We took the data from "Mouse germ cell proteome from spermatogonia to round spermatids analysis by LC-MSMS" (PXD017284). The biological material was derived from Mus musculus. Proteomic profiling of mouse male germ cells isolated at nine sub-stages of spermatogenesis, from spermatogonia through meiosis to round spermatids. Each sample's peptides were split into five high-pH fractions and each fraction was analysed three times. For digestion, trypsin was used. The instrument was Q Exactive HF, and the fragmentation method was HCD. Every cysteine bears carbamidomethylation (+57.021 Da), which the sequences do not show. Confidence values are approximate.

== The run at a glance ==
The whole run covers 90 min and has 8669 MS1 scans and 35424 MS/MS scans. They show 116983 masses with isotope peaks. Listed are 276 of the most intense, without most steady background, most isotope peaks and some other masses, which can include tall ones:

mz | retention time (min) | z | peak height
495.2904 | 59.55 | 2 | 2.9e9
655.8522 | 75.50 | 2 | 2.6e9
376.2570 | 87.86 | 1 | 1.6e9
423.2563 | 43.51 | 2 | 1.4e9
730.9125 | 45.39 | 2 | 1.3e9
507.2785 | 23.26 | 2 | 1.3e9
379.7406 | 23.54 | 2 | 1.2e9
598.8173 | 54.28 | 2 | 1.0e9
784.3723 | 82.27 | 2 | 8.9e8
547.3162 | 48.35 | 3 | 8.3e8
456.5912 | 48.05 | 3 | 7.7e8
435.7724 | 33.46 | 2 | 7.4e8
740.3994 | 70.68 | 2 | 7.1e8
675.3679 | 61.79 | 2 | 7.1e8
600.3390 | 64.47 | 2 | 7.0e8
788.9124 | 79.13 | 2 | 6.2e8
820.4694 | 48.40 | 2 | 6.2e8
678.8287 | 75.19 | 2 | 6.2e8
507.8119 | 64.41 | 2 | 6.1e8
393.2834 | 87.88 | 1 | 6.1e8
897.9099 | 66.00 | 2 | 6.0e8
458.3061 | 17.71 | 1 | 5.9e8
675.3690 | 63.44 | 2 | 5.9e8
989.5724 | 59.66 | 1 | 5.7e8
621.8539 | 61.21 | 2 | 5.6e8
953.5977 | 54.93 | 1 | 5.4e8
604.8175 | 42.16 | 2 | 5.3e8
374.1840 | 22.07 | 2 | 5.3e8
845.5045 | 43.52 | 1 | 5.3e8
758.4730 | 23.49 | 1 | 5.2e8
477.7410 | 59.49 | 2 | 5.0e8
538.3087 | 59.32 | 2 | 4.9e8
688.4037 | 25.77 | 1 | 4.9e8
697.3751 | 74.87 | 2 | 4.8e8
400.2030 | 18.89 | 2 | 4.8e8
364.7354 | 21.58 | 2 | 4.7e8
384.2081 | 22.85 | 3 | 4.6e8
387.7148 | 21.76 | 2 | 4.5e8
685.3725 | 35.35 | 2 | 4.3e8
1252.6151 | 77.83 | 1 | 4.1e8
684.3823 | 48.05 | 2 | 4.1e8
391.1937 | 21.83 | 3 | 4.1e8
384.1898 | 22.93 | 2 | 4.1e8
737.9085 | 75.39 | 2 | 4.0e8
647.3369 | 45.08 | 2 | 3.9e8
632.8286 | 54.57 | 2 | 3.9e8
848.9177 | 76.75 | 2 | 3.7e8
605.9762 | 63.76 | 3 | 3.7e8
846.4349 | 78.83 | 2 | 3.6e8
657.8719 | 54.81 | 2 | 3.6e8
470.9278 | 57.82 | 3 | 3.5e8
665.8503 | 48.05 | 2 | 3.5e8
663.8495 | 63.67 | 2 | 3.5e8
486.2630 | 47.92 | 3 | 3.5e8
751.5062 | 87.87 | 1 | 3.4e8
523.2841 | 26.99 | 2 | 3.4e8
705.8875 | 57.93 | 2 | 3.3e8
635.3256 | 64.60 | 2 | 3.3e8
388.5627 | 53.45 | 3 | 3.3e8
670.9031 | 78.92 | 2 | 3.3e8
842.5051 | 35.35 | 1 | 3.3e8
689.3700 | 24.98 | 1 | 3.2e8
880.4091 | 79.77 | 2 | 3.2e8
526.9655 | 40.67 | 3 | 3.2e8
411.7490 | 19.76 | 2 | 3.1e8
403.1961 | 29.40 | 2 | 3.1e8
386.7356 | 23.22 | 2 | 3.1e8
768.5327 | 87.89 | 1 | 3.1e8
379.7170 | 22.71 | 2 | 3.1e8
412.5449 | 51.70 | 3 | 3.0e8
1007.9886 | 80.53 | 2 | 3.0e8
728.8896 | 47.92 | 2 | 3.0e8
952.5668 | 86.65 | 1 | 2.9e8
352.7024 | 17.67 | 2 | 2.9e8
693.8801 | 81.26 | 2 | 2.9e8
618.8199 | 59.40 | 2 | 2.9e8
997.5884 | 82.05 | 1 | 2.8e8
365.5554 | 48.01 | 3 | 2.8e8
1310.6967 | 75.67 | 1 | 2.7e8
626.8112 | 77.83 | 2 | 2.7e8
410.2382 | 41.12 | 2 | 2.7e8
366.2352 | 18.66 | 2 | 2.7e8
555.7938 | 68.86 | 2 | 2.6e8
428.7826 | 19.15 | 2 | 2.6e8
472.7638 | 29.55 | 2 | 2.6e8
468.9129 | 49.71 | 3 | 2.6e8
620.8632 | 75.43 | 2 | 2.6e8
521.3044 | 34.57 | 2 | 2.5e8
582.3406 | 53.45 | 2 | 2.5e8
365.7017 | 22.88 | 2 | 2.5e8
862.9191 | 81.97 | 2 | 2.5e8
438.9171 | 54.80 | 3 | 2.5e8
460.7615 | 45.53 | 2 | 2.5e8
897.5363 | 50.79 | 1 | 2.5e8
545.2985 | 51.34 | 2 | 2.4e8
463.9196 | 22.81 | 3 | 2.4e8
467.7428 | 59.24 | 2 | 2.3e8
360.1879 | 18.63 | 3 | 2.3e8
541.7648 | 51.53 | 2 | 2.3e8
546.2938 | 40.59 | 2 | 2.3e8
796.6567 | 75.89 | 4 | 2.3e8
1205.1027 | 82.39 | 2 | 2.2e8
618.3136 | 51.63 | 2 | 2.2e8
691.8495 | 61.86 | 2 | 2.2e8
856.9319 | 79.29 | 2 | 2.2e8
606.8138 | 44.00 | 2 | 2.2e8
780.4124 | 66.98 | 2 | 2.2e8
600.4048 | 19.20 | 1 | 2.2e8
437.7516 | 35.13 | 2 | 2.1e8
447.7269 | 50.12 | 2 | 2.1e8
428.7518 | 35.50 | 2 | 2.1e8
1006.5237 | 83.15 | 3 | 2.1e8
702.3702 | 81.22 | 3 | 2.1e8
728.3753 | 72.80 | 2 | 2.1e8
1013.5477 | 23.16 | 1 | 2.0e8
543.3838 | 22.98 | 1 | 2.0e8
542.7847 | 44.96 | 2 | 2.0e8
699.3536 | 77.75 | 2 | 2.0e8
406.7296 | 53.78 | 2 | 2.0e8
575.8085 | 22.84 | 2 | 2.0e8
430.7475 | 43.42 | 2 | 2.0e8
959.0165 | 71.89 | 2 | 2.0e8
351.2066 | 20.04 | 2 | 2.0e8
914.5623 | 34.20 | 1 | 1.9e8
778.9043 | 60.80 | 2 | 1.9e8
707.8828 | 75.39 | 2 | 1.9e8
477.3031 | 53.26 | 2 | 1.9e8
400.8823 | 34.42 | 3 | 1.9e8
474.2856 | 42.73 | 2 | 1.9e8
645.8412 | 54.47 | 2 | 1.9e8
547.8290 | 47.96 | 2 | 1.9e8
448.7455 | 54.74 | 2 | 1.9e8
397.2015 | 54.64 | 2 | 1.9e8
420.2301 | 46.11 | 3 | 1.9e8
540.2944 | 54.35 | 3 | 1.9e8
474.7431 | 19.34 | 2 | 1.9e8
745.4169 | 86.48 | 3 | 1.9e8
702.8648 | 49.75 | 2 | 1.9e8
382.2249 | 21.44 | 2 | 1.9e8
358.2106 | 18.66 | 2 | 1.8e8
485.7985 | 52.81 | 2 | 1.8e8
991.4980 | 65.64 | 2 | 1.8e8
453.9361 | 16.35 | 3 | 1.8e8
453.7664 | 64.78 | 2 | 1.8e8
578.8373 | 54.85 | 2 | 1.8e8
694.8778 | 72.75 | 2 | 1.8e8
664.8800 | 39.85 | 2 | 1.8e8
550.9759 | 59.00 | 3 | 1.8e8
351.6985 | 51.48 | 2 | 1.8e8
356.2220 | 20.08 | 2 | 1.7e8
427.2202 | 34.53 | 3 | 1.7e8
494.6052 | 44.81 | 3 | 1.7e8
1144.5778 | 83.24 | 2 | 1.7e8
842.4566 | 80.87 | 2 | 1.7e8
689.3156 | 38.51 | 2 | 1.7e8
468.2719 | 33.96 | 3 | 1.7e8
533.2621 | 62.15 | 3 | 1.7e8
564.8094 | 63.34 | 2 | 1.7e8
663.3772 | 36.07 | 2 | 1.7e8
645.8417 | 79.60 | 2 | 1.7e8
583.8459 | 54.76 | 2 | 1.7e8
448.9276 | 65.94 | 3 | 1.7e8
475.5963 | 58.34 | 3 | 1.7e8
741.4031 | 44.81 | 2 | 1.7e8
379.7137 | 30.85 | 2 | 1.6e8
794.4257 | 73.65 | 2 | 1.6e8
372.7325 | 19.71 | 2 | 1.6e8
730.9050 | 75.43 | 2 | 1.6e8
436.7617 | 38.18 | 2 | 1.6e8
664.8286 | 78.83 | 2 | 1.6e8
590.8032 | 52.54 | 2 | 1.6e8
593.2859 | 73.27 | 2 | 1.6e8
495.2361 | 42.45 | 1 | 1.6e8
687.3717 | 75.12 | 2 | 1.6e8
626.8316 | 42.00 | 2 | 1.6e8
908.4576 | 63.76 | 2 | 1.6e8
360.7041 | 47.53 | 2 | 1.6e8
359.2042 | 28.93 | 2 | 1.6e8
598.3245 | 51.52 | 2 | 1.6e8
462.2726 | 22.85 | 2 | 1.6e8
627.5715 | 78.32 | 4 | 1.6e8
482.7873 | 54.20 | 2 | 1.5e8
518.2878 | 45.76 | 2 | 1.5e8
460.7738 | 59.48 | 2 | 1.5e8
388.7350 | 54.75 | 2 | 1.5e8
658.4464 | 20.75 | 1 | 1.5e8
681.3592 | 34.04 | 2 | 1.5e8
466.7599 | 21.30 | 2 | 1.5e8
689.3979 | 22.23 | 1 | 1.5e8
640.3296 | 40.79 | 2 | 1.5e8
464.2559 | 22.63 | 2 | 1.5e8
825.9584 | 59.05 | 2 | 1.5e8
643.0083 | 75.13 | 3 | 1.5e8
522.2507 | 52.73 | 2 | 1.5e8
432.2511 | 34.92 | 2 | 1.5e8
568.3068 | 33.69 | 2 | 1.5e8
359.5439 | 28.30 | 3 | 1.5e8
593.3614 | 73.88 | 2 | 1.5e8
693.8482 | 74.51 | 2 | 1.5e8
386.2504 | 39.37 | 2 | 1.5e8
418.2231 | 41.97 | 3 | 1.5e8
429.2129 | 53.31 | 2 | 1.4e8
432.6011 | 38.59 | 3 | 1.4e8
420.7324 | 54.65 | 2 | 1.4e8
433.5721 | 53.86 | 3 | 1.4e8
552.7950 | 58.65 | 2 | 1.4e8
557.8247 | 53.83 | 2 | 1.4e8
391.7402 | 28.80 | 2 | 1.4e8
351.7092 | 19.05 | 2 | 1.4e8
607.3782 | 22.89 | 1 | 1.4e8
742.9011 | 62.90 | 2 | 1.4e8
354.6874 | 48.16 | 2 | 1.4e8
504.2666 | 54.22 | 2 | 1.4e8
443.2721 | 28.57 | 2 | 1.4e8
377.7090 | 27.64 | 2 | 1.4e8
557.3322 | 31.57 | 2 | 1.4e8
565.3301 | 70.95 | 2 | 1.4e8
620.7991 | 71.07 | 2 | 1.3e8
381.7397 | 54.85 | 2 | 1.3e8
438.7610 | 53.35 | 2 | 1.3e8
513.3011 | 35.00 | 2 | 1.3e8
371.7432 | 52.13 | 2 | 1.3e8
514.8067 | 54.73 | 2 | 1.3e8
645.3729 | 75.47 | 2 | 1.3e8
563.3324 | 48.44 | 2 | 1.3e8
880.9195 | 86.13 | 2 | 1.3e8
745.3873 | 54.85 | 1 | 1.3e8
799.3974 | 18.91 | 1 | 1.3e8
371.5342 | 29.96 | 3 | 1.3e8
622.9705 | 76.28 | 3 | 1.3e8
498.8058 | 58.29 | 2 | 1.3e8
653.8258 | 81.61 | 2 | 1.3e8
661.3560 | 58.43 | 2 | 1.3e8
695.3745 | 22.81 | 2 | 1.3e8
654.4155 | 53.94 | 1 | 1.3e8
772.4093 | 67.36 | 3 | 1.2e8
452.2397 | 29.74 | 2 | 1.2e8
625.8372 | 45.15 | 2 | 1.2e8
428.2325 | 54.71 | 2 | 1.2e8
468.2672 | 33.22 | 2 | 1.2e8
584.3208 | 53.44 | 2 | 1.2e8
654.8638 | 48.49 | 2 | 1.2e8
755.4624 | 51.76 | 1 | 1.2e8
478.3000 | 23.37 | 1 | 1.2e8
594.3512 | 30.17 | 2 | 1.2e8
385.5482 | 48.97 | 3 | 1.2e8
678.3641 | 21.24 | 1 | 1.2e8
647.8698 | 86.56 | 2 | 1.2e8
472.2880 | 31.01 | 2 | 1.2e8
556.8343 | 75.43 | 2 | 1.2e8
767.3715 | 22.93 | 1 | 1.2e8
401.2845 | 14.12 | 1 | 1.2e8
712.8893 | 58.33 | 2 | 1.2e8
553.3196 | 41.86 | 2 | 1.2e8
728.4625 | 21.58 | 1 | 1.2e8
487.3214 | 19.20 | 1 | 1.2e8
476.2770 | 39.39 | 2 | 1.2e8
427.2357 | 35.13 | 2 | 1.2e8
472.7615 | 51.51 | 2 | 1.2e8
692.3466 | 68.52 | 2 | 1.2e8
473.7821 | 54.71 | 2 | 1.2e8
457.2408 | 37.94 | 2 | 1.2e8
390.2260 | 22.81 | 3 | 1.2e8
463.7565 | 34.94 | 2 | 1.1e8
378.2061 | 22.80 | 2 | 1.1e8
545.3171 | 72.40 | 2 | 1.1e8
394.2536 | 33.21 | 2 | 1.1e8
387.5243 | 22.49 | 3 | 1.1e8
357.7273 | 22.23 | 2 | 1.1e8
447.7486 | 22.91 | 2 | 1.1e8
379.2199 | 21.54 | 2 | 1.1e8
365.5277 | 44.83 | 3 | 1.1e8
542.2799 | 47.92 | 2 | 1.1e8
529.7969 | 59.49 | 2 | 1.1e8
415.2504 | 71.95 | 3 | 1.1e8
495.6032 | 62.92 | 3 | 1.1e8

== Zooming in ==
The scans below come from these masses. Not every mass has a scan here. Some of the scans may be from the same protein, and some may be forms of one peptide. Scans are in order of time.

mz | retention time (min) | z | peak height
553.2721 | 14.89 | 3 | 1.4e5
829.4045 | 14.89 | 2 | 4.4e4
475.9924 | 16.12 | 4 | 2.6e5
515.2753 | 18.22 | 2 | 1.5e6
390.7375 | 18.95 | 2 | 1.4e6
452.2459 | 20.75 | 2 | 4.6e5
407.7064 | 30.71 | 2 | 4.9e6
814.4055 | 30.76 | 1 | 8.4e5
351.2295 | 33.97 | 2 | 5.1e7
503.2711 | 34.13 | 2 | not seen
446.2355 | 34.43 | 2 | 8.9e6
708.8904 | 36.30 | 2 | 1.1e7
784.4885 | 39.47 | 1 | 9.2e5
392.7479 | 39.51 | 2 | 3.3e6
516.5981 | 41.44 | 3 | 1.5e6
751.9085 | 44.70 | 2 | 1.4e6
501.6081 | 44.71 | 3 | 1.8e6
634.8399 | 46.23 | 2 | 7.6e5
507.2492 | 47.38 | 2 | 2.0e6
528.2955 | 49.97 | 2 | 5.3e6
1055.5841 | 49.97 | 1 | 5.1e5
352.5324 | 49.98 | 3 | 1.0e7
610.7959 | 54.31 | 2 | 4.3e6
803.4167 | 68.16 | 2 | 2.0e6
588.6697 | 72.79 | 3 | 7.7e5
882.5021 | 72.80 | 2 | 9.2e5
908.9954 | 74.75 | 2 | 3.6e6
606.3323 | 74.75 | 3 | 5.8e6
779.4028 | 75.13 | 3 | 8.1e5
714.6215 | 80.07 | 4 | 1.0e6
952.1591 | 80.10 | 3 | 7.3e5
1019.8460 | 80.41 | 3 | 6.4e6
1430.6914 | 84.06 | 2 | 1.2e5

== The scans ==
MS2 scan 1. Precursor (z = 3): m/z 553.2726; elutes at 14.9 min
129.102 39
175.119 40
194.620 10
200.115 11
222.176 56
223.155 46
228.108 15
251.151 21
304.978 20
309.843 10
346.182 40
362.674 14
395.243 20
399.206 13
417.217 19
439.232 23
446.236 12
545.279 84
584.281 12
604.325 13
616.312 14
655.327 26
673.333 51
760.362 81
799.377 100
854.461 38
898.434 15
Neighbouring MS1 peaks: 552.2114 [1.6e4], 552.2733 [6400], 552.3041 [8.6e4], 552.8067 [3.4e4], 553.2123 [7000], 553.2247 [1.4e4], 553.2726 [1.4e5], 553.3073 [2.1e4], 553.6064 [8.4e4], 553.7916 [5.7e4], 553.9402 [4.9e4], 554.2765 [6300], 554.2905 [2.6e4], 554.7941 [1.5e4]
Interpreted peaks: {"175.119": "y(1)", "346.182": "y(4)", "417.217": "y(5)", "545.279": "y(7)", "616.312": "y(8)", "673.333": "y(9)", "760.362": "y(10)", "399.206": "b(5)", "584.281": "b(8)", "655.327": "b(9)", "799.377": "b(11)", "898.434": "b(12)", "362.674": "b(10)-H2O^2"}
Candidate: RGGGAAGGASGVSGAGAAGGGR, 99%
From: Kelch domain-containing protein 10 (Klhdc10, Q6PAR0)

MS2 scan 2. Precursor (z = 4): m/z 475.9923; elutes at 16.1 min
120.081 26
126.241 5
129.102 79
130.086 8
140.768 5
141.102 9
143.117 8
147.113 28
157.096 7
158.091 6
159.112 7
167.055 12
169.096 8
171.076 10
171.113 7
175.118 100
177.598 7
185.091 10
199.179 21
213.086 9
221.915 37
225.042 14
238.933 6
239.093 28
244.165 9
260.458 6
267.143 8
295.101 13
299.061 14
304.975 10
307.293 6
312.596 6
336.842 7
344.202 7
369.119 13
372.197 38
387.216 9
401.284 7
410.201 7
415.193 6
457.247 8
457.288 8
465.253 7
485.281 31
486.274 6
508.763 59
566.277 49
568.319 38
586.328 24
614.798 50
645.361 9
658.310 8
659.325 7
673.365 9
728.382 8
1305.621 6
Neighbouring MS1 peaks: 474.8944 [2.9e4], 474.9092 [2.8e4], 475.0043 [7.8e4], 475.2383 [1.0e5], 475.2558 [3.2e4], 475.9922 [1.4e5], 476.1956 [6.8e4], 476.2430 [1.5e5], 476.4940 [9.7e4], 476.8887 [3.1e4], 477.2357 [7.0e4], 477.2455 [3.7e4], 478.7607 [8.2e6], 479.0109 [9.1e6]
Interpreted peaks: {"175.118": "y(1)", "457.247": "y(4)", "465.253": "y(8)^2", "508.763": "y(9)^2", "566.277": "y(10)^2", "614.798": "y(11)^2", "410.201": "y(11)^3", "658.310": "y(12)^2", "372.197": "b(3)", "485.281": "b(4)", "586.328": "b(5)", "673.365": "b(6)", "158.091": "y(1)-NH3", "177.598": "b(3)-H2O^2", "568.319": "b(5)-H2O", "344.202": "a(3)", "457.288": "a(4)", "645.361": "a(6)", "141.102": "int(PA-CO)", "157.096": "int(SP-CO)", "169.096": "int(PA)", "185.091": "int(SP)", "213.086": "int(PD)"}
Candidate: RQSLTSPDSQSTRPANR, 99%
From: HECT-type E3 ubiquitin transferase (Herc1, E9PZP8)

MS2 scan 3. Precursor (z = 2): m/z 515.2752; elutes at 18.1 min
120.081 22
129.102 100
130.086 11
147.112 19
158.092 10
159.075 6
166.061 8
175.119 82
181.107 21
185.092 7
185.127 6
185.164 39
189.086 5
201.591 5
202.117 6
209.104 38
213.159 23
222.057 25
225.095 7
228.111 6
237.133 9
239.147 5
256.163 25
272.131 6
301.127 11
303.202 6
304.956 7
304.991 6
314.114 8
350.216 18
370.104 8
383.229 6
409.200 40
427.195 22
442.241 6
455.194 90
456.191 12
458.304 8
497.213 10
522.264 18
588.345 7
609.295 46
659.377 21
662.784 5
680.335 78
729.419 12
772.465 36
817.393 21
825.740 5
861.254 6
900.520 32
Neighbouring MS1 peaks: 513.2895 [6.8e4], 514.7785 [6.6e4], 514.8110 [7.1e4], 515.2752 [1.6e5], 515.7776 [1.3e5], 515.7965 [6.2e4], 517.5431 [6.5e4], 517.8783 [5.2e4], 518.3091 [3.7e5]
Interpreted peaks: {"175.119": "y(1)", "522.264": "y(4)", "609.295": "y(5)", "680.335": "y(6)", "817.393": "y(7)", "409.200": "y(7)^2", "213.159": "b(2)", "350.216": "b(3)", "158.092": "y(1)-NH3", "185.164": "a(2)"}
Candidate: LVHASPSYR, 99%
From: HECT-type E3 ubiquitin transferase (Herc1, E9PZP8)

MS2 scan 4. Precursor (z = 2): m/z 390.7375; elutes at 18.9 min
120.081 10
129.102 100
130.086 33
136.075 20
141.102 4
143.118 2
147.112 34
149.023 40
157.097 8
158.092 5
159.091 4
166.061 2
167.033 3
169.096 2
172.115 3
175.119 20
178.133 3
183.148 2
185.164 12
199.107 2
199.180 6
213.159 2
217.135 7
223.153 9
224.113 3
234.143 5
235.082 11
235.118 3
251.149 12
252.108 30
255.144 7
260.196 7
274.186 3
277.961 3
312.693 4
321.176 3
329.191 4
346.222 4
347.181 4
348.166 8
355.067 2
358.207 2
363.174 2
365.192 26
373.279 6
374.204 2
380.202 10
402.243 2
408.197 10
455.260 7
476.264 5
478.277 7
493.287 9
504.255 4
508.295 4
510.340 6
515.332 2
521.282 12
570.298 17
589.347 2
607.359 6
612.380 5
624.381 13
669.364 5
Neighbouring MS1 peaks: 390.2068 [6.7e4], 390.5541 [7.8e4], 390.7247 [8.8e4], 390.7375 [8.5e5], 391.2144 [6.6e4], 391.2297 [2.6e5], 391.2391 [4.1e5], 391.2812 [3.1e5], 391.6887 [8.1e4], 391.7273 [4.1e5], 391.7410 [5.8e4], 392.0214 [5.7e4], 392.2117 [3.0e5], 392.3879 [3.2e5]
Interpreted peaks: {"147.112": "y(1)", "260.196": "y(2)", "373.279": "y(3)", "510.340": "y(4)", "624.381": "y(5)", "312.693": "y(5)^2", "157.097": "b(2)", "408.197": "b(4)", "521.282": "b(5)", "130.086": "y(1)-NH3", "607.359": "y(5)-NH3", "504.255": "b(5)-NH3", "129.102": "a(2)", "380.202": "a(4)", "493.287": "a(5)", "223.153": "int(HL-CO)", "224.113": "int(NH-CO)", "251.149": "int(HL)", "252.108": "int(NH)", "365.192": "int(NHL)", "478.277": "int(NHLL)"}
Candidate: GVNHLLK, 99%
From: DNA primase small subunit (Prim1, P20664)

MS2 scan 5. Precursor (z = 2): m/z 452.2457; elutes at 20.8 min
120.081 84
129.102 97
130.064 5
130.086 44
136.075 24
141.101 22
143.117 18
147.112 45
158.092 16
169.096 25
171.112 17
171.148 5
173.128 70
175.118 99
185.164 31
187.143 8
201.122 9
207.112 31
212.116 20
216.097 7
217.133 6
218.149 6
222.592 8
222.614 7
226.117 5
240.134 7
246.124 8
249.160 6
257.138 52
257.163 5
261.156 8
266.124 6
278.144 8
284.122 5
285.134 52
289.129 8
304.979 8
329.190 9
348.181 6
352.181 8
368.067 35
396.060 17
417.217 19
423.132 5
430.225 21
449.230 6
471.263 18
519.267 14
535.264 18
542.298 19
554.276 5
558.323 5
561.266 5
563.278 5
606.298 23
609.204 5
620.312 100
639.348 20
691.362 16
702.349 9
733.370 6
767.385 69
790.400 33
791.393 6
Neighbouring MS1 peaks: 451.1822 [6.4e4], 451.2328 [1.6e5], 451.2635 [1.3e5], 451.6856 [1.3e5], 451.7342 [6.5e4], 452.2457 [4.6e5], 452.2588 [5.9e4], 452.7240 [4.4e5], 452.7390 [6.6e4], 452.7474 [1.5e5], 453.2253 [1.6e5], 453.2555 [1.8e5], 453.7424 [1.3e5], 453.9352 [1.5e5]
Interpreted peaks: {"147.112": "y(1)", "261.156": "y(2)", "348.181": "y(3)", "449.230": "y(4)", "563.278": "y(5)", "620.312": "y(6)", "733.370": "y(7)", "790.400": "y(8)", "171.112": "b(2)", "129.102": "y(1)-H2O", "130.086": "y(1)-NH3", "143.117": "a(2)"}
Candidate: LGLGNTSNK, 99%
From: HECT-type E3 ubiquitin transferase (Herc1, E9PZP8)

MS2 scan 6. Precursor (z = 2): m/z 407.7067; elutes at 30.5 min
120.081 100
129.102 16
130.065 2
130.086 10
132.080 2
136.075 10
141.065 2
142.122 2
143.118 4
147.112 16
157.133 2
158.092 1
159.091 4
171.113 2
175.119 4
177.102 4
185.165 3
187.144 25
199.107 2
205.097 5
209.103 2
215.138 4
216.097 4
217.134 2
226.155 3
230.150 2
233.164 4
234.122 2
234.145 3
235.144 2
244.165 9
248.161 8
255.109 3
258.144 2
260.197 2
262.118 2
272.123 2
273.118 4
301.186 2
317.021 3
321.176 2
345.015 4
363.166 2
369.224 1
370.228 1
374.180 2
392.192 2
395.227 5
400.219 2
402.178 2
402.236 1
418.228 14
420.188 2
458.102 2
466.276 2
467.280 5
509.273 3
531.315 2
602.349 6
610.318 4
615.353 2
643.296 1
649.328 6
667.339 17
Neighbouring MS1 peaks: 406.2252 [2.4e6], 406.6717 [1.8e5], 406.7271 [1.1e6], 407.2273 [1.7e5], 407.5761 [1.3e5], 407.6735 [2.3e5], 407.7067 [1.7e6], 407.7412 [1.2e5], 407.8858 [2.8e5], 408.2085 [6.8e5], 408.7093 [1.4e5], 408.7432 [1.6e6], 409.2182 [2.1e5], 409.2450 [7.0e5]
Interpreted peaks: {"147.112": "y(1)", "248.161": "y(2)", "395.227": "y(3)", "509.273": "y(4)", "610.318": "y(5)", "667.339": "y(6)", "205.097": "b(2)", "420.188": "b(4)", "129.102": "y(1)-H2O", "130.086": "y(1)-NH3", "230.150": "y(2)-H2O", "649.328": "y(6)-H2O", "402.178": "b(4)-H2O", "177.102": "a(2)", "392.192": "a(4)", "216.097": "int(TN)", "234.122": "int(NF-CO)", "255.109": "int(GTN-H2O)", "262.118": "int(NF)", "273.118": "int(GTN)", "363.166": "int(TNF)", "120.081": "F immonium"}
Candidate: FGTNFTK, 99%
From: Thioredoxin domain-containing protein 9 (Txndc9, Q9CQ79)

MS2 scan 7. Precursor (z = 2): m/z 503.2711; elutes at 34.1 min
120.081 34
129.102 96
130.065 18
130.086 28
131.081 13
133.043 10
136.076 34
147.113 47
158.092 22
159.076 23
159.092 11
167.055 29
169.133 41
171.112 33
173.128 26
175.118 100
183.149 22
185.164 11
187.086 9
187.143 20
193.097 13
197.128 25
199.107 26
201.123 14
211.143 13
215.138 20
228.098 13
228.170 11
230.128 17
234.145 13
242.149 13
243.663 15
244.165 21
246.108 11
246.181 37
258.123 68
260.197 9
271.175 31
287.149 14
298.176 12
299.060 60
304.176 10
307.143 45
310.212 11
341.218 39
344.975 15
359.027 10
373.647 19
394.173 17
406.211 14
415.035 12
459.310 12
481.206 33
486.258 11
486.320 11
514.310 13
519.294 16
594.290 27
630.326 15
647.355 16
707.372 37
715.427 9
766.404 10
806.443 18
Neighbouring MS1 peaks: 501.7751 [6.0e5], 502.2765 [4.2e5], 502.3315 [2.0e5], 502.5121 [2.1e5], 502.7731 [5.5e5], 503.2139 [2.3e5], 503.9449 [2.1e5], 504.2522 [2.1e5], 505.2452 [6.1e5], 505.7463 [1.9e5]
Interpreted peaks: {"147.113": "y(1)", "307.143": "y(2)", "406.211": "y(3)", "519.294": "y(4)", "647.355": "y(5)", "159.076": "b(2)", "246.108": "b(3)", "129.102": "y(1)-H2O", "130.086": "y(1)-NH3", "630.326": "y(5)-NH3", "228.098": "b(3)-H2O", "131.081": "a(2)", "133.043": "C(cam) immonium"}
Candidate: TGSLQLVCK, 99%
From: E3 ubiquitin-protein ligase ZFP91 (Zfp91, Q62511)

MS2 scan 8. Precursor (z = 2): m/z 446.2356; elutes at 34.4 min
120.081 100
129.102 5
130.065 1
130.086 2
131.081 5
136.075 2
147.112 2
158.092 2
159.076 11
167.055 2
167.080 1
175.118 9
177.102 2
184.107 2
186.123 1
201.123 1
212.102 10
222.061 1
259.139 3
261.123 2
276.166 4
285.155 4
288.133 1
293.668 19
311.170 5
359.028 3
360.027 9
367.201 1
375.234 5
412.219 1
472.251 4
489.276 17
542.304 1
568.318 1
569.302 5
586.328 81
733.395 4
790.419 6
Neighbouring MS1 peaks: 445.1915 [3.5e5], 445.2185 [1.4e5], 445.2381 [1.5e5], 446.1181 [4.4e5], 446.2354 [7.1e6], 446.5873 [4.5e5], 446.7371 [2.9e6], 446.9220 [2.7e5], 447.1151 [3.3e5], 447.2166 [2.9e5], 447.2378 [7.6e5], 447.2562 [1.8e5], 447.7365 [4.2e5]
Interpreted peaks: {"175.118": "y(1)", "276.166": "y(2)", "375.234": "y(3)", "489.276": "y(4)", "586.328": "y(5)", "293.668": "y(5)^2", "733.395": "y(6)", "367.201": "y(6)^2", "790.419": "y(7)", "159.076": "b(2)", "158.092": "y(1)-NH3", "259.139": "y(2)-NH3", "472.251": "y(4)-NH3", "568.318": "y(5)-H2O", "569.302": "y(5)-NH3", "285.155": "y(5)-NH3^2", "288.133": "b(3)-H2O", "131.081": "a(2)", "184.107": "int(PN-CO)", "201.123": "int(VT)", "212.102": "int(PN)", "311.170": "int(PNV)", "412.219": "int(PNVT)", "120.081": "F immonium"}
Candidate: TGFPNVTR, 99%
From: Spindle and centriole-associated protein 1 (Spice1, Q8C804)

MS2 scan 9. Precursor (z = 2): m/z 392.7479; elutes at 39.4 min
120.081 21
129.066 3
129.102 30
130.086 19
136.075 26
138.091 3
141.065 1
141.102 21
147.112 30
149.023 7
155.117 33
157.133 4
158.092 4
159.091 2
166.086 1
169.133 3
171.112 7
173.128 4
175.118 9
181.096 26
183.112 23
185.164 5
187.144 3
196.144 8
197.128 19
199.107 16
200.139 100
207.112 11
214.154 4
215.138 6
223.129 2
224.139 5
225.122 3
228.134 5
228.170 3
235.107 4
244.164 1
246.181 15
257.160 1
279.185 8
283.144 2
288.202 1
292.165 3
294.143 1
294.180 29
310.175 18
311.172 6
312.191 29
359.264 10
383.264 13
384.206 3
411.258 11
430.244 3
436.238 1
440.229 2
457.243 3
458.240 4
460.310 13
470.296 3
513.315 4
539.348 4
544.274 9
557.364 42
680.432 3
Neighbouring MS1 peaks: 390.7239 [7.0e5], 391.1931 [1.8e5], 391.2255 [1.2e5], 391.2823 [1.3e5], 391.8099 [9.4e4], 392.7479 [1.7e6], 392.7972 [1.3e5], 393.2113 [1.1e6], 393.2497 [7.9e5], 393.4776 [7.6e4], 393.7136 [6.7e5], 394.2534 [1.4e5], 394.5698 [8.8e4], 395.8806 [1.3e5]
Interpreted peaks: {"147.112": "y(1)", "246.181": "y(2)", "359.264": "y(3)", "460.310": "y(4)", "557.364": "y(5)", "279.185": "y(5)^2", "228.134": "b(2)", "129.102": "y(1)-H2O", "130.086": "y(1)-NH3", "228.170": "y(2)-H2O", "539.348": "y(5)-H2O", "200.139": "a(2)", "294.180": "int(IPT-H2O)", "312.191": "int(IPT)", "411.258": "int(PTLV)"}
Candidate: NIPTLVK, 95%
From: HECT-type E3 ubiquitin transferase (Herc1, E9PZP8)

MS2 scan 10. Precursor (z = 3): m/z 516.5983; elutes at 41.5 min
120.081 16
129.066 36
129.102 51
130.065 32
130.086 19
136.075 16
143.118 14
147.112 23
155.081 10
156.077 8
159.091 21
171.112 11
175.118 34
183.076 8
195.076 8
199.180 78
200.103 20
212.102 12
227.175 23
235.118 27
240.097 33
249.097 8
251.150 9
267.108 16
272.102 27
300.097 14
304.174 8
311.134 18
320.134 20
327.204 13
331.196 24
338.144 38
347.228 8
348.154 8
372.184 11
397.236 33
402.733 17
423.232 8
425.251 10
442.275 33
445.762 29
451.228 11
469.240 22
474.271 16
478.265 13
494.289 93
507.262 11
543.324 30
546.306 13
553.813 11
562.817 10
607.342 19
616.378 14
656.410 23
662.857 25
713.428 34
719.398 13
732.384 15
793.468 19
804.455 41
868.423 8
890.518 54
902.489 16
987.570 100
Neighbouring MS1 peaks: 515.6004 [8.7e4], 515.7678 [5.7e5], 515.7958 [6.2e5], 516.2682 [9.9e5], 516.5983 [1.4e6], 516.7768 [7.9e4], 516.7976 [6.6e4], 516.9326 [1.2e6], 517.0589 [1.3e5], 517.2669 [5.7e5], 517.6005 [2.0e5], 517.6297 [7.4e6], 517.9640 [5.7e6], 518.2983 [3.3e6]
Interpreted peaks: {"147.112": "y(1)", "331.196": "y(3)", "478.265": "y(4)", "804.455": "y(7)", "402.733": "y(7)^2", "129.102": "y(1)-H2O", "130.086": "y(1)-NH3", "240.097": "b(2)-H2O", "311.134": "b(3)-H2O", "120.081": "F immonium", "159.091": "W immonium"}
Candidate: EQAQWTPTKFPSK, 90%
From: Centrosomal protein of 170 kDa (Cep170, Q6A065)

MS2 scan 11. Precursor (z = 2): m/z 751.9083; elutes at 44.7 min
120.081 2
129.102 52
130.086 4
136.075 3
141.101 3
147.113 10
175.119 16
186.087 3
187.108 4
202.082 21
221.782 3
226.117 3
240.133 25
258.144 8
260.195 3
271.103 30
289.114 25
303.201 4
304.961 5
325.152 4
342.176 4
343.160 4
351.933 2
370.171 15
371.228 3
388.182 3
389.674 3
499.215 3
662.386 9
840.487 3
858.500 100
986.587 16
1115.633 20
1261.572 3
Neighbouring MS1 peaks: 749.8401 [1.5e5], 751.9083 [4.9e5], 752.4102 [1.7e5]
Interpreted peaks: {"175.119": "y(1)", "662.386": "y(6)", "858.500": "y(8)", "1115.633": "y(10)", "202.082": "b(2)", "289.114": "b(3)", "388.182": "b(4)", "840.487": "y(8)-H2O", "271.103": "b(3)-H2O", "370.171": "b(4)-H2O", "499.215": "b(5)-H2O", "187.108": "int(SV)", "240.133": "int(EK-H2O)", "258.144": "int(EK)"}
Candidate: SNSVEKPVSSLLSR, 99%
From: Ena/VASP-like protein (Evl, P70429)

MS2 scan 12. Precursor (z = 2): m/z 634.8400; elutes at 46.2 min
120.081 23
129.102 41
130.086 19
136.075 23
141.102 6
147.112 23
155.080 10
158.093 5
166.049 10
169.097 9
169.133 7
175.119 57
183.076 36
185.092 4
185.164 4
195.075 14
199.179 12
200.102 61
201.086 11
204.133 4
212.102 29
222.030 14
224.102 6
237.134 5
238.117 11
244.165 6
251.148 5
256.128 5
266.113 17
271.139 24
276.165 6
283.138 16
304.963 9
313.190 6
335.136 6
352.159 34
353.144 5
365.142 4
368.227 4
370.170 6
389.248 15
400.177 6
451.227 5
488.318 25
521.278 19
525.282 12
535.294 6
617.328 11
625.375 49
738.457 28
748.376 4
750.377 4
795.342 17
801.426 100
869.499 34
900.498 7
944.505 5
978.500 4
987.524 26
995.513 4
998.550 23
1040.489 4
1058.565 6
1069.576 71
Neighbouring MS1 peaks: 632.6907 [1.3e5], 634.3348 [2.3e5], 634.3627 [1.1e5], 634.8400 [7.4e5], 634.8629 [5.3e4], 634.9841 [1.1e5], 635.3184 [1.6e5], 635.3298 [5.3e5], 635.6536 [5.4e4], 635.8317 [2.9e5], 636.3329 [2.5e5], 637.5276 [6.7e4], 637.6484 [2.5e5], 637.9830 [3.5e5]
Interpreted peaks: {"175.119": "y(1)", "276.165": "y(2)", "389.248": "y(3)", "488.318": "y(4)", "625.375": "y(5)", "313.190": "y(5)^2", "738.457": "y(6)", "869.499": "y(7)", "998.550": "y(8)", "1069.576": "y(9)", "535.294": "y(9)^2", "200.102": "b(2)", "271.139": "b(3)", "400.177": "b(4)", "158.093": "y(1)-NH3", "183.076": "b(2)-NH3", "201.086": "int(AE)", "237.134": "int(HV)", "251.148": "int(LH)"}
Candidate: AQAEMLHVLTR, 99%
From: Sphingomyelin phosphodiesterase 2 (Smpd2, O70572)

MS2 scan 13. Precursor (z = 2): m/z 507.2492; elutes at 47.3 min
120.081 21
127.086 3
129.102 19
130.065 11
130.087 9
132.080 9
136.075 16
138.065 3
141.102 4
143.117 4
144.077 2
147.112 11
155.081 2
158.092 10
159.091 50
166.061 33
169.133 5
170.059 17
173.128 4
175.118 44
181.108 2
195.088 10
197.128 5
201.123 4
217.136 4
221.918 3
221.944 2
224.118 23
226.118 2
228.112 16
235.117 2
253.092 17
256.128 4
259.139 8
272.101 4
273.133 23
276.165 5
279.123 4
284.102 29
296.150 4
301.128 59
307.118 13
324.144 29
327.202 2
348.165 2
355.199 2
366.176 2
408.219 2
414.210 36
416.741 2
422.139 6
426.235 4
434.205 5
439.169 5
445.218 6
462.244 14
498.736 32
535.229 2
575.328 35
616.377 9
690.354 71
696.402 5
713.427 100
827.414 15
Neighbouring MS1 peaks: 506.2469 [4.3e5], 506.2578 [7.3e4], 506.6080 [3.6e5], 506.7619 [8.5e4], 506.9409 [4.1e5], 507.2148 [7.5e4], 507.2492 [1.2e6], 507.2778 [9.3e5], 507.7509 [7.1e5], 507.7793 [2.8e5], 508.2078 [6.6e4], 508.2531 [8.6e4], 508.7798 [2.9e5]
Interpreted peaks: {"175.118": "y(1)", "276.165": "y(2)", "462.244": "y(3)", "575.328": "y(4)", "690.354": "y(5)", "827.414": "y(6)", "414.210": "y(6)^2", "324.144": "b(2)", "439.169": "b(3)", "158.092": "y(1)-NH3", "259.139": "y(2)-NH3", "445.218": "y(3)-NH3", "296.150": "a(2)", "498.736": "parent-NH3^2", "253.092": "int(HD)", "366.176": "int(HDI)", "159.091": "W immonium"}
Candidate: WHDIWTR, 99%
From: Nuclear envelope integral membrane protein 1 (Nemp1, Q6ZQE4)

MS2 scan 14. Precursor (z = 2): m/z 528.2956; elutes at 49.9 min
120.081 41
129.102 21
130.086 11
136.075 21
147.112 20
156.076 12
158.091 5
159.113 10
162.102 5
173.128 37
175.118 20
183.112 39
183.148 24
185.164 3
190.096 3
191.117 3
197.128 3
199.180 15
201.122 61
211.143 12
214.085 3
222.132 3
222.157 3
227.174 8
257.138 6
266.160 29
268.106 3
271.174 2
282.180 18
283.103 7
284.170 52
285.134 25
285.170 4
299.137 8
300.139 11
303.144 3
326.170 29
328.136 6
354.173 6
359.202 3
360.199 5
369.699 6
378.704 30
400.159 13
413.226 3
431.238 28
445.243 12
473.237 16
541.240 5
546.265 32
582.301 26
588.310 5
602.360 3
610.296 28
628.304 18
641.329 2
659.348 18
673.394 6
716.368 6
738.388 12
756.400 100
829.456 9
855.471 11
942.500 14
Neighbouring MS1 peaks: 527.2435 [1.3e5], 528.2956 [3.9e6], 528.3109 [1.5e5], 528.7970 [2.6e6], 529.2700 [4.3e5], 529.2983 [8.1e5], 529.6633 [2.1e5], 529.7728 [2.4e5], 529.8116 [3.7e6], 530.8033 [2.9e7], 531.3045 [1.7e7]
Interpreted peaks: {"147.112": "y(1)", "284.170": "y(2)", "431.238": "y(3)", "546.265": "y(4)", "659.348": "y(5)", "756.400": "y(6)", "378.704": "y(6)^2", "855.471": "y(7)", "942.500": "y(8)", "201.122": "b(2)", "129.102": "y(1)-H2O", "130.086": "y(1)-NH3", "266.160": "y(2)-H2O", "413.226": "y(3)-H2O", "738.388": "y(6)-H2O", "369.699": "y(6)-H2O^2", "183.112": "b(2)-H2O", "282.180": "b(3)-H2O", "173.128": "a(2)", "183.148": "int(PI-CO)", "197.128": "int(VP)", "211.143": "int(PI)", "257.138": "int(FH-CO)", "285.134": "int(FH)", "326.170": "int(PID)", "400.159": "int(DFH)", "473.237": "int(PIDF)", "610.296": "int(PIDFH)", "120.081": "F immonium"}
Candidate: ISVPIDFHK, 99%
From: DNA primase small subunit (Prim1, P20664)

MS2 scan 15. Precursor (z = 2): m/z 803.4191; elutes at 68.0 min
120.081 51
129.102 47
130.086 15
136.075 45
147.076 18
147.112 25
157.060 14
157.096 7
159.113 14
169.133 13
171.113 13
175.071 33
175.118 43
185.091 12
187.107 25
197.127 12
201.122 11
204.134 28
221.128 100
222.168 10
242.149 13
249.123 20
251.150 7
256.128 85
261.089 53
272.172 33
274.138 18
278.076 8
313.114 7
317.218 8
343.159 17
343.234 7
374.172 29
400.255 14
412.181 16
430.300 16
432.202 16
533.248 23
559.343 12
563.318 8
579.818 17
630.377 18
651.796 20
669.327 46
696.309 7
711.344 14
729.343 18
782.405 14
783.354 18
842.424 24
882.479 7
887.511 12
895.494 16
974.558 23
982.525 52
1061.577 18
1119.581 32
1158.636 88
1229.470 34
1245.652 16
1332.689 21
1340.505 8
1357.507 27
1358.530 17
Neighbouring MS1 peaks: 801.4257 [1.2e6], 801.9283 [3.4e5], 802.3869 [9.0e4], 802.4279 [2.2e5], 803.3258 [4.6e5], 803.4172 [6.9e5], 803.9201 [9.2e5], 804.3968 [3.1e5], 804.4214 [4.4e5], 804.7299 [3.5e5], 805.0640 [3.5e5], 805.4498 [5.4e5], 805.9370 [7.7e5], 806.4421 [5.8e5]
Interpreted peaks: {"175.118": "y(1)", "669.327": "y(6)", "782.405": "y(7)", "895.494": "y(8)", "982.525": "y(9)", "1119.581": "y(10)", "261.089": "b(2)", "374.172": "b(3)", "711.344": "b(6)"}
Candidate: MELLHSLLPQGPDR, 99%
From: HECT-type E3 ubiquitin transferase (Herc1, E9PZP8)

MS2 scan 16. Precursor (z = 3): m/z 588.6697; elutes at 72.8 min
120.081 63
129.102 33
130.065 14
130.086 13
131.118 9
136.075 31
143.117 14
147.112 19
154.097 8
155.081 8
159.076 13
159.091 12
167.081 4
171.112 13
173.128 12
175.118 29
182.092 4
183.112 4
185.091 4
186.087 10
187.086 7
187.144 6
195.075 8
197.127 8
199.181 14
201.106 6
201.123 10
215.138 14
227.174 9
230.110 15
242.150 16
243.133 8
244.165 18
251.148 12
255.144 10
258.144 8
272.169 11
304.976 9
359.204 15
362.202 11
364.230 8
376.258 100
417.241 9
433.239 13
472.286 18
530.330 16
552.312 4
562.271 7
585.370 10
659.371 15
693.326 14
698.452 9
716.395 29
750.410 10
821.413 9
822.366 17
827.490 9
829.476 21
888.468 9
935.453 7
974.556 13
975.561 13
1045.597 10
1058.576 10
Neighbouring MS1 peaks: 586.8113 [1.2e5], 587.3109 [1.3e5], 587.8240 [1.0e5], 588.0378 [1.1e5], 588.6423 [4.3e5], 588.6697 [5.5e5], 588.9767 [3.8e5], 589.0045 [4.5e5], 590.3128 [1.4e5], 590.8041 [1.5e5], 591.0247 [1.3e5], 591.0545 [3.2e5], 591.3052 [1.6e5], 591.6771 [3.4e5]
Interpreted peaks: {"175.118": "y(1)", "417.241": "y(3)", "530.330": "y(4)", "659.371": "y(5)", "888.468": "y(7)", "1058.576": "y(9)", "230.110": "b(2)"}
Candidate: TQLLHLGLTQELIER, 90%
From: Kelch domain-containing protein 10 (Klhdc10, Q6PAR0)
Probable second peptide in the scan: KGTSALSALLEMEASQK (3+), giving y(1) 147.112, y(3) 362.202, y(4) 433.239, y(7) 822.366, b(9) 829.476

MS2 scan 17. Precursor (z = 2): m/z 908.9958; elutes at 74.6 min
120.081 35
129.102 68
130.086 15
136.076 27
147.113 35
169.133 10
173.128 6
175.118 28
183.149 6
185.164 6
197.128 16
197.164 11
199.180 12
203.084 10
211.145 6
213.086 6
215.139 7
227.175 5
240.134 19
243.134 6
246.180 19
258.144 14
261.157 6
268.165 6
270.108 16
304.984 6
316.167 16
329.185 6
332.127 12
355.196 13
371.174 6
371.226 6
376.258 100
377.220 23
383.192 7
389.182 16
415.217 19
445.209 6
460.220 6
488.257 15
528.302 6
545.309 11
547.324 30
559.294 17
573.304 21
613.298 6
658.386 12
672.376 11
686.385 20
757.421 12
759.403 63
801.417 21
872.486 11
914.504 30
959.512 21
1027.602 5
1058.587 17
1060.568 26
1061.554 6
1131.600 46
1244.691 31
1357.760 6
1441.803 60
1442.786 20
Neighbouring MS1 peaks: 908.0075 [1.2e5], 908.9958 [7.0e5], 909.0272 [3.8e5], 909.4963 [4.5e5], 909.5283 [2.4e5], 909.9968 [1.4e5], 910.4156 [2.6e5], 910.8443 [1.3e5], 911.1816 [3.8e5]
Interpreted peaks: {"147.113": "y(1)", "246.180": "y(2)", "377.220": "y(3)", "547.324": "y(5)", "759.403": "y(7)", "872.486": "y(8)", "959.512": "y(9)", "1060.568": "y(10)", "1131.600": "y(11)", "1244.691": "y(12)", "1357.760": "y(13)", "258.144": "b(2)", "389.182": "b(3)", "460.220": "b(4)", "573.304": "b(5)", "686.385": "b(6)", "757.421": "b(7)", "1058.587": "b(10)", "129.102": "y(1)-H2O", "130.086": "y(1)-NH3", "240.134": "b(2)-H2O", "371.174": "b(3)-H2O", "545.309": "a(5)", "270.108": "int(PDG)", "316.167": "int(MAL)", "332.127": "int(EMA)", "383.192": "int(LPDG)", "445.209": "int(EMAL)", "613.298": "int(PDGIMV)"}
Candidate: KEMALLATSLPDGIMVK, 99%
From: (E3-independent) E2 ubiquitin-conjugating enzyme UBE2O (Ube2o, Q6ZPJ3)

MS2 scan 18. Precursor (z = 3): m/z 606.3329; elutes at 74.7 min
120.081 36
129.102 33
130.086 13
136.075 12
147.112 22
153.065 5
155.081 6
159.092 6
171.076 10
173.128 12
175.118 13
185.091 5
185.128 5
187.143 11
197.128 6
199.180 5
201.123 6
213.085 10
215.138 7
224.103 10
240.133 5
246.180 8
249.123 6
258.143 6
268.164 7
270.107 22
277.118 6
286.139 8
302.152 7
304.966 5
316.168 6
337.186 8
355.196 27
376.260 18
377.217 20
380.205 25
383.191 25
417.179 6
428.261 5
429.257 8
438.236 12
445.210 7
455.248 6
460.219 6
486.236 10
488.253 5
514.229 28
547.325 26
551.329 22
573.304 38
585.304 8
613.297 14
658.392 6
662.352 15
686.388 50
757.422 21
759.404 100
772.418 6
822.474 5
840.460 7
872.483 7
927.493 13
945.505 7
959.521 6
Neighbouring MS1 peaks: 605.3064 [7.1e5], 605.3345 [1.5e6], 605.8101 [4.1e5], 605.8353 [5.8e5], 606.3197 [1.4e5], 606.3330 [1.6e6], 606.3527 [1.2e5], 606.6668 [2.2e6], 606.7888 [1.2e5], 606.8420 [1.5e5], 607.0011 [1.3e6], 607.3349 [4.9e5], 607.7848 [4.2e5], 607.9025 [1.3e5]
Same neutral mass as scan 17, at another charge and at about the same time. Shared peaks include scan 17's b(7), y(1), y(2), y(3), y(5), y(7), y(8) and y(9).
Interpreted peaks: {"147.112": "y(1)", "246.180": "y(2)", "377.217": "y(3)", "547.325": "y(5)", "662.352": "y(6)", "759.404": "y(7)", "380.205": "y(7)^2", "872.483": "y(8)", "959.521": "y(9)", "258.143": "b(2)", "460.219": "b(4)", "573.304": "b(5)", "686.388": "b(6)", "757.422": "b(7)", "945.505": "b(9)", "129.102": "y(1)-H2O", "130.086": "y(1)-NH3", "240.133": "b(2)-H2O", "840.460": "b(8)-H2O", "927.493": "b(9)-H2O", "658.392": "a(6)", "173.128": "int(SL-CO)", "185.091": "int(PD-CO)", "185.128": "int(AL)", "201.123": "int(SL)", "213.085": "int(PD)", "270.107": "int(PDG)", "286.139": "int(DGI)", "302.152": "int(GIM)", "316.168": "int(MAL)", "383.191": "int(LPDG)", "417.179": "int(DGIM)", "445.210": "int(EMAL)", "514.229": "int(PDGIM)", "613.297": "int(PDGIMV)"}
Candidate: KEMALLATSLPDGIMVK, 99%
From: (E3-independent) E2 ubiquitin-conjugating enzyme UBE2O (Ube2o, Q6ZPJ3)

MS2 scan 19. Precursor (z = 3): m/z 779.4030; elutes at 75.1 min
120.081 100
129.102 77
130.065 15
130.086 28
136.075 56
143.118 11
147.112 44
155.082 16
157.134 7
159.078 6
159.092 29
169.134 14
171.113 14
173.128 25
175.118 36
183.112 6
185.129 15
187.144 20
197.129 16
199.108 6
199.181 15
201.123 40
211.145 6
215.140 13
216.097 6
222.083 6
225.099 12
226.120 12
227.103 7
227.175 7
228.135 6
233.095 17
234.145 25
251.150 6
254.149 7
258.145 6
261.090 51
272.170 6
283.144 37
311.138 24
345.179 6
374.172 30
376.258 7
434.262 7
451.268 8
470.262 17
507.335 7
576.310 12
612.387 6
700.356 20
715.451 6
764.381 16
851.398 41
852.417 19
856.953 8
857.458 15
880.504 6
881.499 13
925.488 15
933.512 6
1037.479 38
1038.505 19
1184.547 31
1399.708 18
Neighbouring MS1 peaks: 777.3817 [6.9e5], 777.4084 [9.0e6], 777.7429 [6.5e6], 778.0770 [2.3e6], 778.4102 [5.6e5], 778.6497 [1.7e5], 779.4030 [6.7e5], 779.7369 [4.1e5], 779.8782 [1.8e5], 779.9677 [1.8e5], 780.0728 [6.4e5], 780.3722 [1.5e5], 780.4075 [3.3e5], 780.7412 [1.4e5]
Compared with scan 15, the neutral mass is about 730.36 Da heavier. The peaks in common include that scan's b(2) and b(3). Moved by the same mass: that scan's y(6) to 1399.708 (y(12) here).
Interpreted peaks: {"147.112": "y(1)", "234.145": "y(2)", "434.262": "y(4)", "1399.708": "y(12)", "700.356": "y(12)^2", "856.953": "y(15)^2", "925.488": "y(16)^2", "261.090": "b(2)", "374.172": "b(3)", "129.102": "y(1)-H2O", "130.086": "y(1)-NH3", "233.095": "a(2)", "451.268": "int(LLHS)", "159.092": "W immonium", "857.458": "y(15)^2+i"}
Candidate: MELLHSLLPQGPDRWESLSK, 90%
From: HECT-type E3 ubiquitin transferase (Herc1, E9PZP8)

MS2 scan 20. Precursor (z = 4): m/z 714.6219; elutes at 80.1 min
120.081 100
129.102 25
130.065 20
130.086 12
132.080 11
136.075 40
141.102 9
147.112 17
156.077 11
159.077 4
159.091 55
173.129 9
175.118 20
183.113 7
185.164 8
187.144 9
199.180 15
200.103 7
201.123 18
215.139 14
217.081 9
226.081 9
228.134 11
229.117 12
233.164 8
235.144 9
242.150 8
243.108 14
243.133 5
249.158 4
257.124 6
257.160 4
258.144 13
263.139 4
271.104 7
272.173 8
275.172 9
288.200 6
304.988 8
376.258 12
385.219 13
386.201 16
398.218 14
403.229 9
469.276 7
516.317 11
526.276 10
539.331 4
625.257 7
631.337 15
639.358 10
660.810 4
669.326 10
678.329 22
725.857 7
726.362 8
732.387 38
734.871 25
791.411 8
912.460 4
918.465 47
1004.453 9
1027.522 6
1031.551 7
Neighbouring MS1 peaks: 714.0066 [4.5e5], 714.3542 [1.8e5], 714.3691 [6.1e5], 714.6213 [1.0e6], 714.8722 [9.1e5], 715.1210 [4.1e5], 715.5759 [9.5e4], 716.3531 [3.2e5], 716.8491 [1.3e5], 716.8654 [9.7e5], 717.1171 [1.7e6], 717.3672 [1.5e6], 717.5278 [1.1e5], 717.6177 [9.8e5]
Interpreted peaks: {"147.112": "y(1)", "275.172": "y(2)", "403.229": "y(3)", "516.317": "y(4)", "631.337": "y(5)", "732.387": "y(6)", "918.465": "y(7)", "1031.551": "y(8)", "398.218": "b(3)", "526.276": "b(4)", "639.358": "b(5)", "678.329": "b(11)^2", "734.871": "b(12)^2", "791.411": "b(13)^2", "912.460": "b(15)^2", "129.102": "y(1)-H2O", "130.086": "y(1)-NH3", "257.160": "y(2)-H2O", "258.144": "y(2)-NH3", "385.219": "y(3)-H2O", "386.201": "y(3)-NH3", "669.326": "b(11)-H2O^2", "725.857": "b(12)-H2O^2", "726.362": "b(12)-NH3^2", "233.164": "a(2)", "201.123": "int(DI-CO)", "215.139": "int(EL-CO)", "217.081": "int(SE)", "228.134": "int(IN)", "229.117": "int(DI)", "242.150": "int(QL)", "243.108": "int(NQ)", "243.133": "int(EL)", "257.124": "int(QQ)", "469.276": "int(LINQ)", "120.081": "F immonium", "159.091": "W immonium"}
Candidate: FLHQLKEENSELINQLWTDIQQK as its M+1 isotope, 99%
From: Spindle and centriole-associated protein 1 (Spice1, Q8C804)

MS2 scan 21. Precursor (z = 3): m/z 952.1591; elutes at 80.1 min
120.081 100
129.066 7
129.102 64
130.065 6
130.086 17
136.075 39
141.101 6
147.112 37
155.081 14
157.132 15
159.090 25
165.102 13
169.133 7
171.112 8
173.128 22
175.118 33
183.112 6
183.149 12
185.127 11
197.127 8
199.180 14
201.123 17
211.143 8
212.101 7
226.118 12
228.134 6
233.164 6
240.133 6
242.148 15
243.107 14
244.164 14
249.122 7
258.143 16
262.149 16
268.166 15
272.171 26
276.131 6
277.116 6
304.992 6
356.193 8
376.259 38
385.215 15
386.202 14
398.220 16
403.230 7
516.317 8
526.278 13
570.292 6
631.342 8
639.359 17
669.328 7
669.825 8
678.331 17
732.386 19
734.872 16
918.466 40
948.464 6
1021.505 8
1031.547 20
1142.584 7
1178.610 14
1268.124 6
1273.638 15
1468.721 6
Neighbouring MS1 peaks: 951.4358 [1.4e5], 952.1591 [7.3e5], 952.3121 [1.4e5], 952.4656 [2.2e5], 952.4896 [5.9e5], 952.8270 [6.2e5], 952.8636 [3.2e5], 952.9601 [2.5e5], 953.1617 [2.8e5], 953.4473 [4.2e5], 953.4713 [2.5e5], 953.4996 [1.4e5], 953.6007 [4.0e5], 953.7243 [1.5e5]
Interpreted peaks: {"147.112": "y(1)", "403.230": "y(3)", "516.317": "y(4)", "631.342": "y(5)", "732.386": "y(6)", "918.466": "y(7)", "1031.547": "y(8)", "1273.638": "y(10)", "398.220": "b(3)", "526.278": "b(4)", "639.359": "b(5)", "570.292": "b(9)^2", "678.331": "b(11)^2", "1468.721": "b(12)", "734.872": "b(12)^2", "129.102": "y(1)-H2O", "130.086": "y(1)-NH3", "258.143": "y(2)-NH3", "385.215": "y(3)-H2O", "386.202": "y(3)-NH3", "1142.584": "y(9)-NH3", "669.328": "b(11)-H2O^2", "669.825": "b(11)-NH3^2", "233.164": "a(2)", "228.134": "int(IN)", "242.148": "int(QL)", "243.107": "int(NQ)", "356.193": "int(INQ)", "120.081": "F immonium", "159.090": "W immonium"}
Candidate: FLHQLKEENSELINQLWTDIQQK, 99%
From: Spindle and centriole-associated protein 1 (Spice1, Q8C804)

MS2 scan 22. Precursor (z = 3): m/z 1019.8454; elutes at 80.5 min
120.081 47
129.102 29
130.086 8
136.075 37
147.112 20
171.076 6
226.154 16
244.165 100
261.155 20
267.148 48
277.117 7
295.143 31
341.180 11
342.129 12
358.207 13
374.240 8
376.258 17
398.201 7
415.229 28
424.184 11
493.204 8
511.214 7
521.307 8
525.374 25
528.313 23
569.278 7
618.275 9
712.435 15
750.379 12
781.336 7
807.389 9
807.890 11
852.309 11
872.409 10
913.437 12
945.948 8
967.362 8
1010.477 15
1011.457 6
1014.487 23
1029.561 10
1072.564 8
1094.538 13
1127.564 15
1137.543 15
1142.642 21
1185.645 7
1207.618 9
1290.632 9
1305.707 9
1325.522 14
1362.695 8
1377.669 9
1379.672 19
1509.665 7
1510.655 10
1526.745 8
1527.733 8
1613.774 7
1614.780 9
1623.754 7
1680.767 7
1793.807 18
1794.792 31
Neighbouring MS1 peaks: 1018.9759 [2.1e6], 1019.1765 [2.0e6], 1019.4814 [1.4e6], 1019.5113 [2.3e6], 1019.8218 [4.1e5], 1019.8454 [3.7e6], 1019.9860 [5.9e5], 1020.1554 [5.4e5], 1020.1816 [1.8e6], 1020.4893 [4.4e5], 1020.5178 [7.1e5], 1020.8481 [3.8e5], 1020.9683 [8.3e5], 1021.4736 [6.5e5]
Interpreted peaks: no assignments
Candidate: no reliable match

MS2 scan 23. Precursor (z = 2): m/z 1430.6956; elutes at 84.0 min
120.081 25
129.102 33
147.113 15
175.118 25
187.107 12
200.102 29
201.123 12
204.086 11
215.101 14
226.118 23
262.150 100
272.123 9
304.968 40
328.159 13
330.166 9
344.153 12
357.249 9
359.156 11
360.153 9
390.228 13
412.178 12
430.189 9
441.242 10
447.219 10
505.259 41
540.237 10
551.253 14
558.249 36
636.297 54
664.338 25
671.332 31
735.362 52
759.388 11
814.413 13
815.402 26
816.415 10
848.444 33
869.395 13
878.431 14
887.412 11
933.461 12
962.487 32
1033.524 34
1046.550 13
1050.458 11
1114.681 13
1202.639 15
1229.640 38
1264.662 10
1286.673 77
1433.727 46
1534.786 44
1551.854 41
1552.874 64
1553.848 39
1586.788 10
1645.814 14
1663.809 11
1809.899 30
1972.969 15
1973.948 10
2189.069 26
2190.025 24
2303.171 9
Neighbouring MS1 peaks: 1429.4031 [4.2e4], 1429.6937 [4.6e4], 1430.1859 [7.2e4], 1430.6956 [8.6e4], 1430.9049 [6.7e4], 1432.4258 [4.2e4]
Interpreted peaks: no assignments
Candidate: not identified

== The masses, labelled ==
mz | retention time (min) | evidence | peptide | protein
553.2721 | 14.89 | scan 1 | RGGGAAGGASGVSGAGAAGGGR | Klhdc10
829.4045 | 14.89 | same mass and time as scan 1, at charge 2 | RGGGAAGGASGVSGAGAAGGGR | Klhdc10
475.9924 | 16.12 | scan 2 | RQSLTSPDSQSTRPANR | Herc1
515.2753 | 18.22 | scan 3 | LVHASPSYR | Herc1
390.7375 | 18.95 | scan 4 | GVNHLLK | Prim1
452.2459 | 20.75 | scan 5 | LGLGNTSNK | Herc1
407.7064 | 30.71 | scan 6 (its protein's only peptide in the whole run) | FGTNFTK | Txndc9 (rests on one peptide)
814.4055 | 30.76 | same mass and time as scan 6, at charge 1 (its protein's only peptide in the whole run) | FGTNFTK | Txndc9 (rests on one peptide)
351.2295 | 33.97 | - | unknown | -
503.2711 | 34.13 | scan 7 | TGSLQLVCK | Zfp91
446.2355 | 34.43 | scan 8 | TGFPNVTR | Spice1
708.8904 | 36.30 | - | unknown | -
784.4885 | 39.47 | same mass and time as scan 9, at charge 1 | NIPTLVK | Herc1
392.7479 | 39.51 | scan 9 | NIPTLVK | Herc1
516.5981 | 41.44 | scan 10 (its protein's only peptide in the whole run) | EQAQWTPTKFPSK | Cep170 (rests on one peptide)
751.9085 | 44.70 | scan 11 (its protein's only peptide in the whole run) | SNSVEKPVSSLLSR | Evl (rests on one peptide)
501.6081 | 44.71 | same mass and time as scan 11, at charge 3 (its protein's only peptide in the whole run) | SNSVEKPVSSLLSR | Evl (rests on one peptide)
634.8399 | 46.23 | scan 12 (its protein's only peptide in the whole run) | AQAEMLHVLTR | Smpd2 (rests on one peptide)
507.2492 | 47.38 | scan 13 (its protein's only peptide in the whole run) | WHDIWTR | Nemp1 (rests on one peptide)
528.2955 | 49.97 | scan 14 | ISVPIDFHK | Prim1
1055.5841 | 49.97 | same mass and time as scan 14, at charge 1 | ISVPIDFHK | Prim1
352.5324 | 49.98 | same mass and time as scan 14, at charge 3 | ISVPIDFHK | Prim1
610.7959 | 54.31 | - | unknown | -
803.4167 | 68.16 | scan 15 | MELLHSLLPQGPDR | Herc1
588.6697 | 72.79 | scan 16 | TQLLHLGLTQELIER | Klhdc10
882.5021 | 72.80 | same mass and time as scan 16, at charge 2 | TQLLHLGLTQELIER | Klhdc10
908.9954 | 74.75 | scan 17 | KEMALLATSLPDGIMVK | Ube2o
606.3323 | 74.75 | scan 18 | KEMALLATSLPDGIMVK | Ube2o
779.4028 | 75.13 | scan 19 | MELLHSLLPQGPDRWESLSK | Herc1
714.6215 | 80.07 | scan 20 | FLHQLKEENSELINQLWTDIQQK as its M+1 isotope | Spice1
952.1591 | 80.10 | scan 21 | FLHQLKEENSELINQLWTDIQQK | Spice1
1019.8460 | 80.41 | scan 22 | unknown | -
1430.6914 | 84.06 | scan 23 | unknown | -

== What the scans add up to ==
- Scans 1 and 16: 2 peptides of Kelch domain-containing protein 10 (Klhdc10, Q6PAR0). These scans cover residues 13-34 and 423-437 of its 439 residues.
- Scans 2, 3, 5, 9, 15 and 19: 6 peptides of HECT-type E3 ubiquitin transferase (Herc1, E9PZP8). These scans cover residues 552-558, 861-880, 1498-1506, 2716-2732 and 4164-4172 of its 4859 residues.
- Scans 4 and 14: 2 peptides of DNA primase small subunit (Prim1, P20664). These scans cover residues 311-317 and 329-337 of its 417 residues.
- Scans 8, 20 and 21: 2 peptides of Spindle and centriole-associated protein 1 (Spice1, Q8C804). These scans cover residues 130-137 and 206-228 of its 860 residues.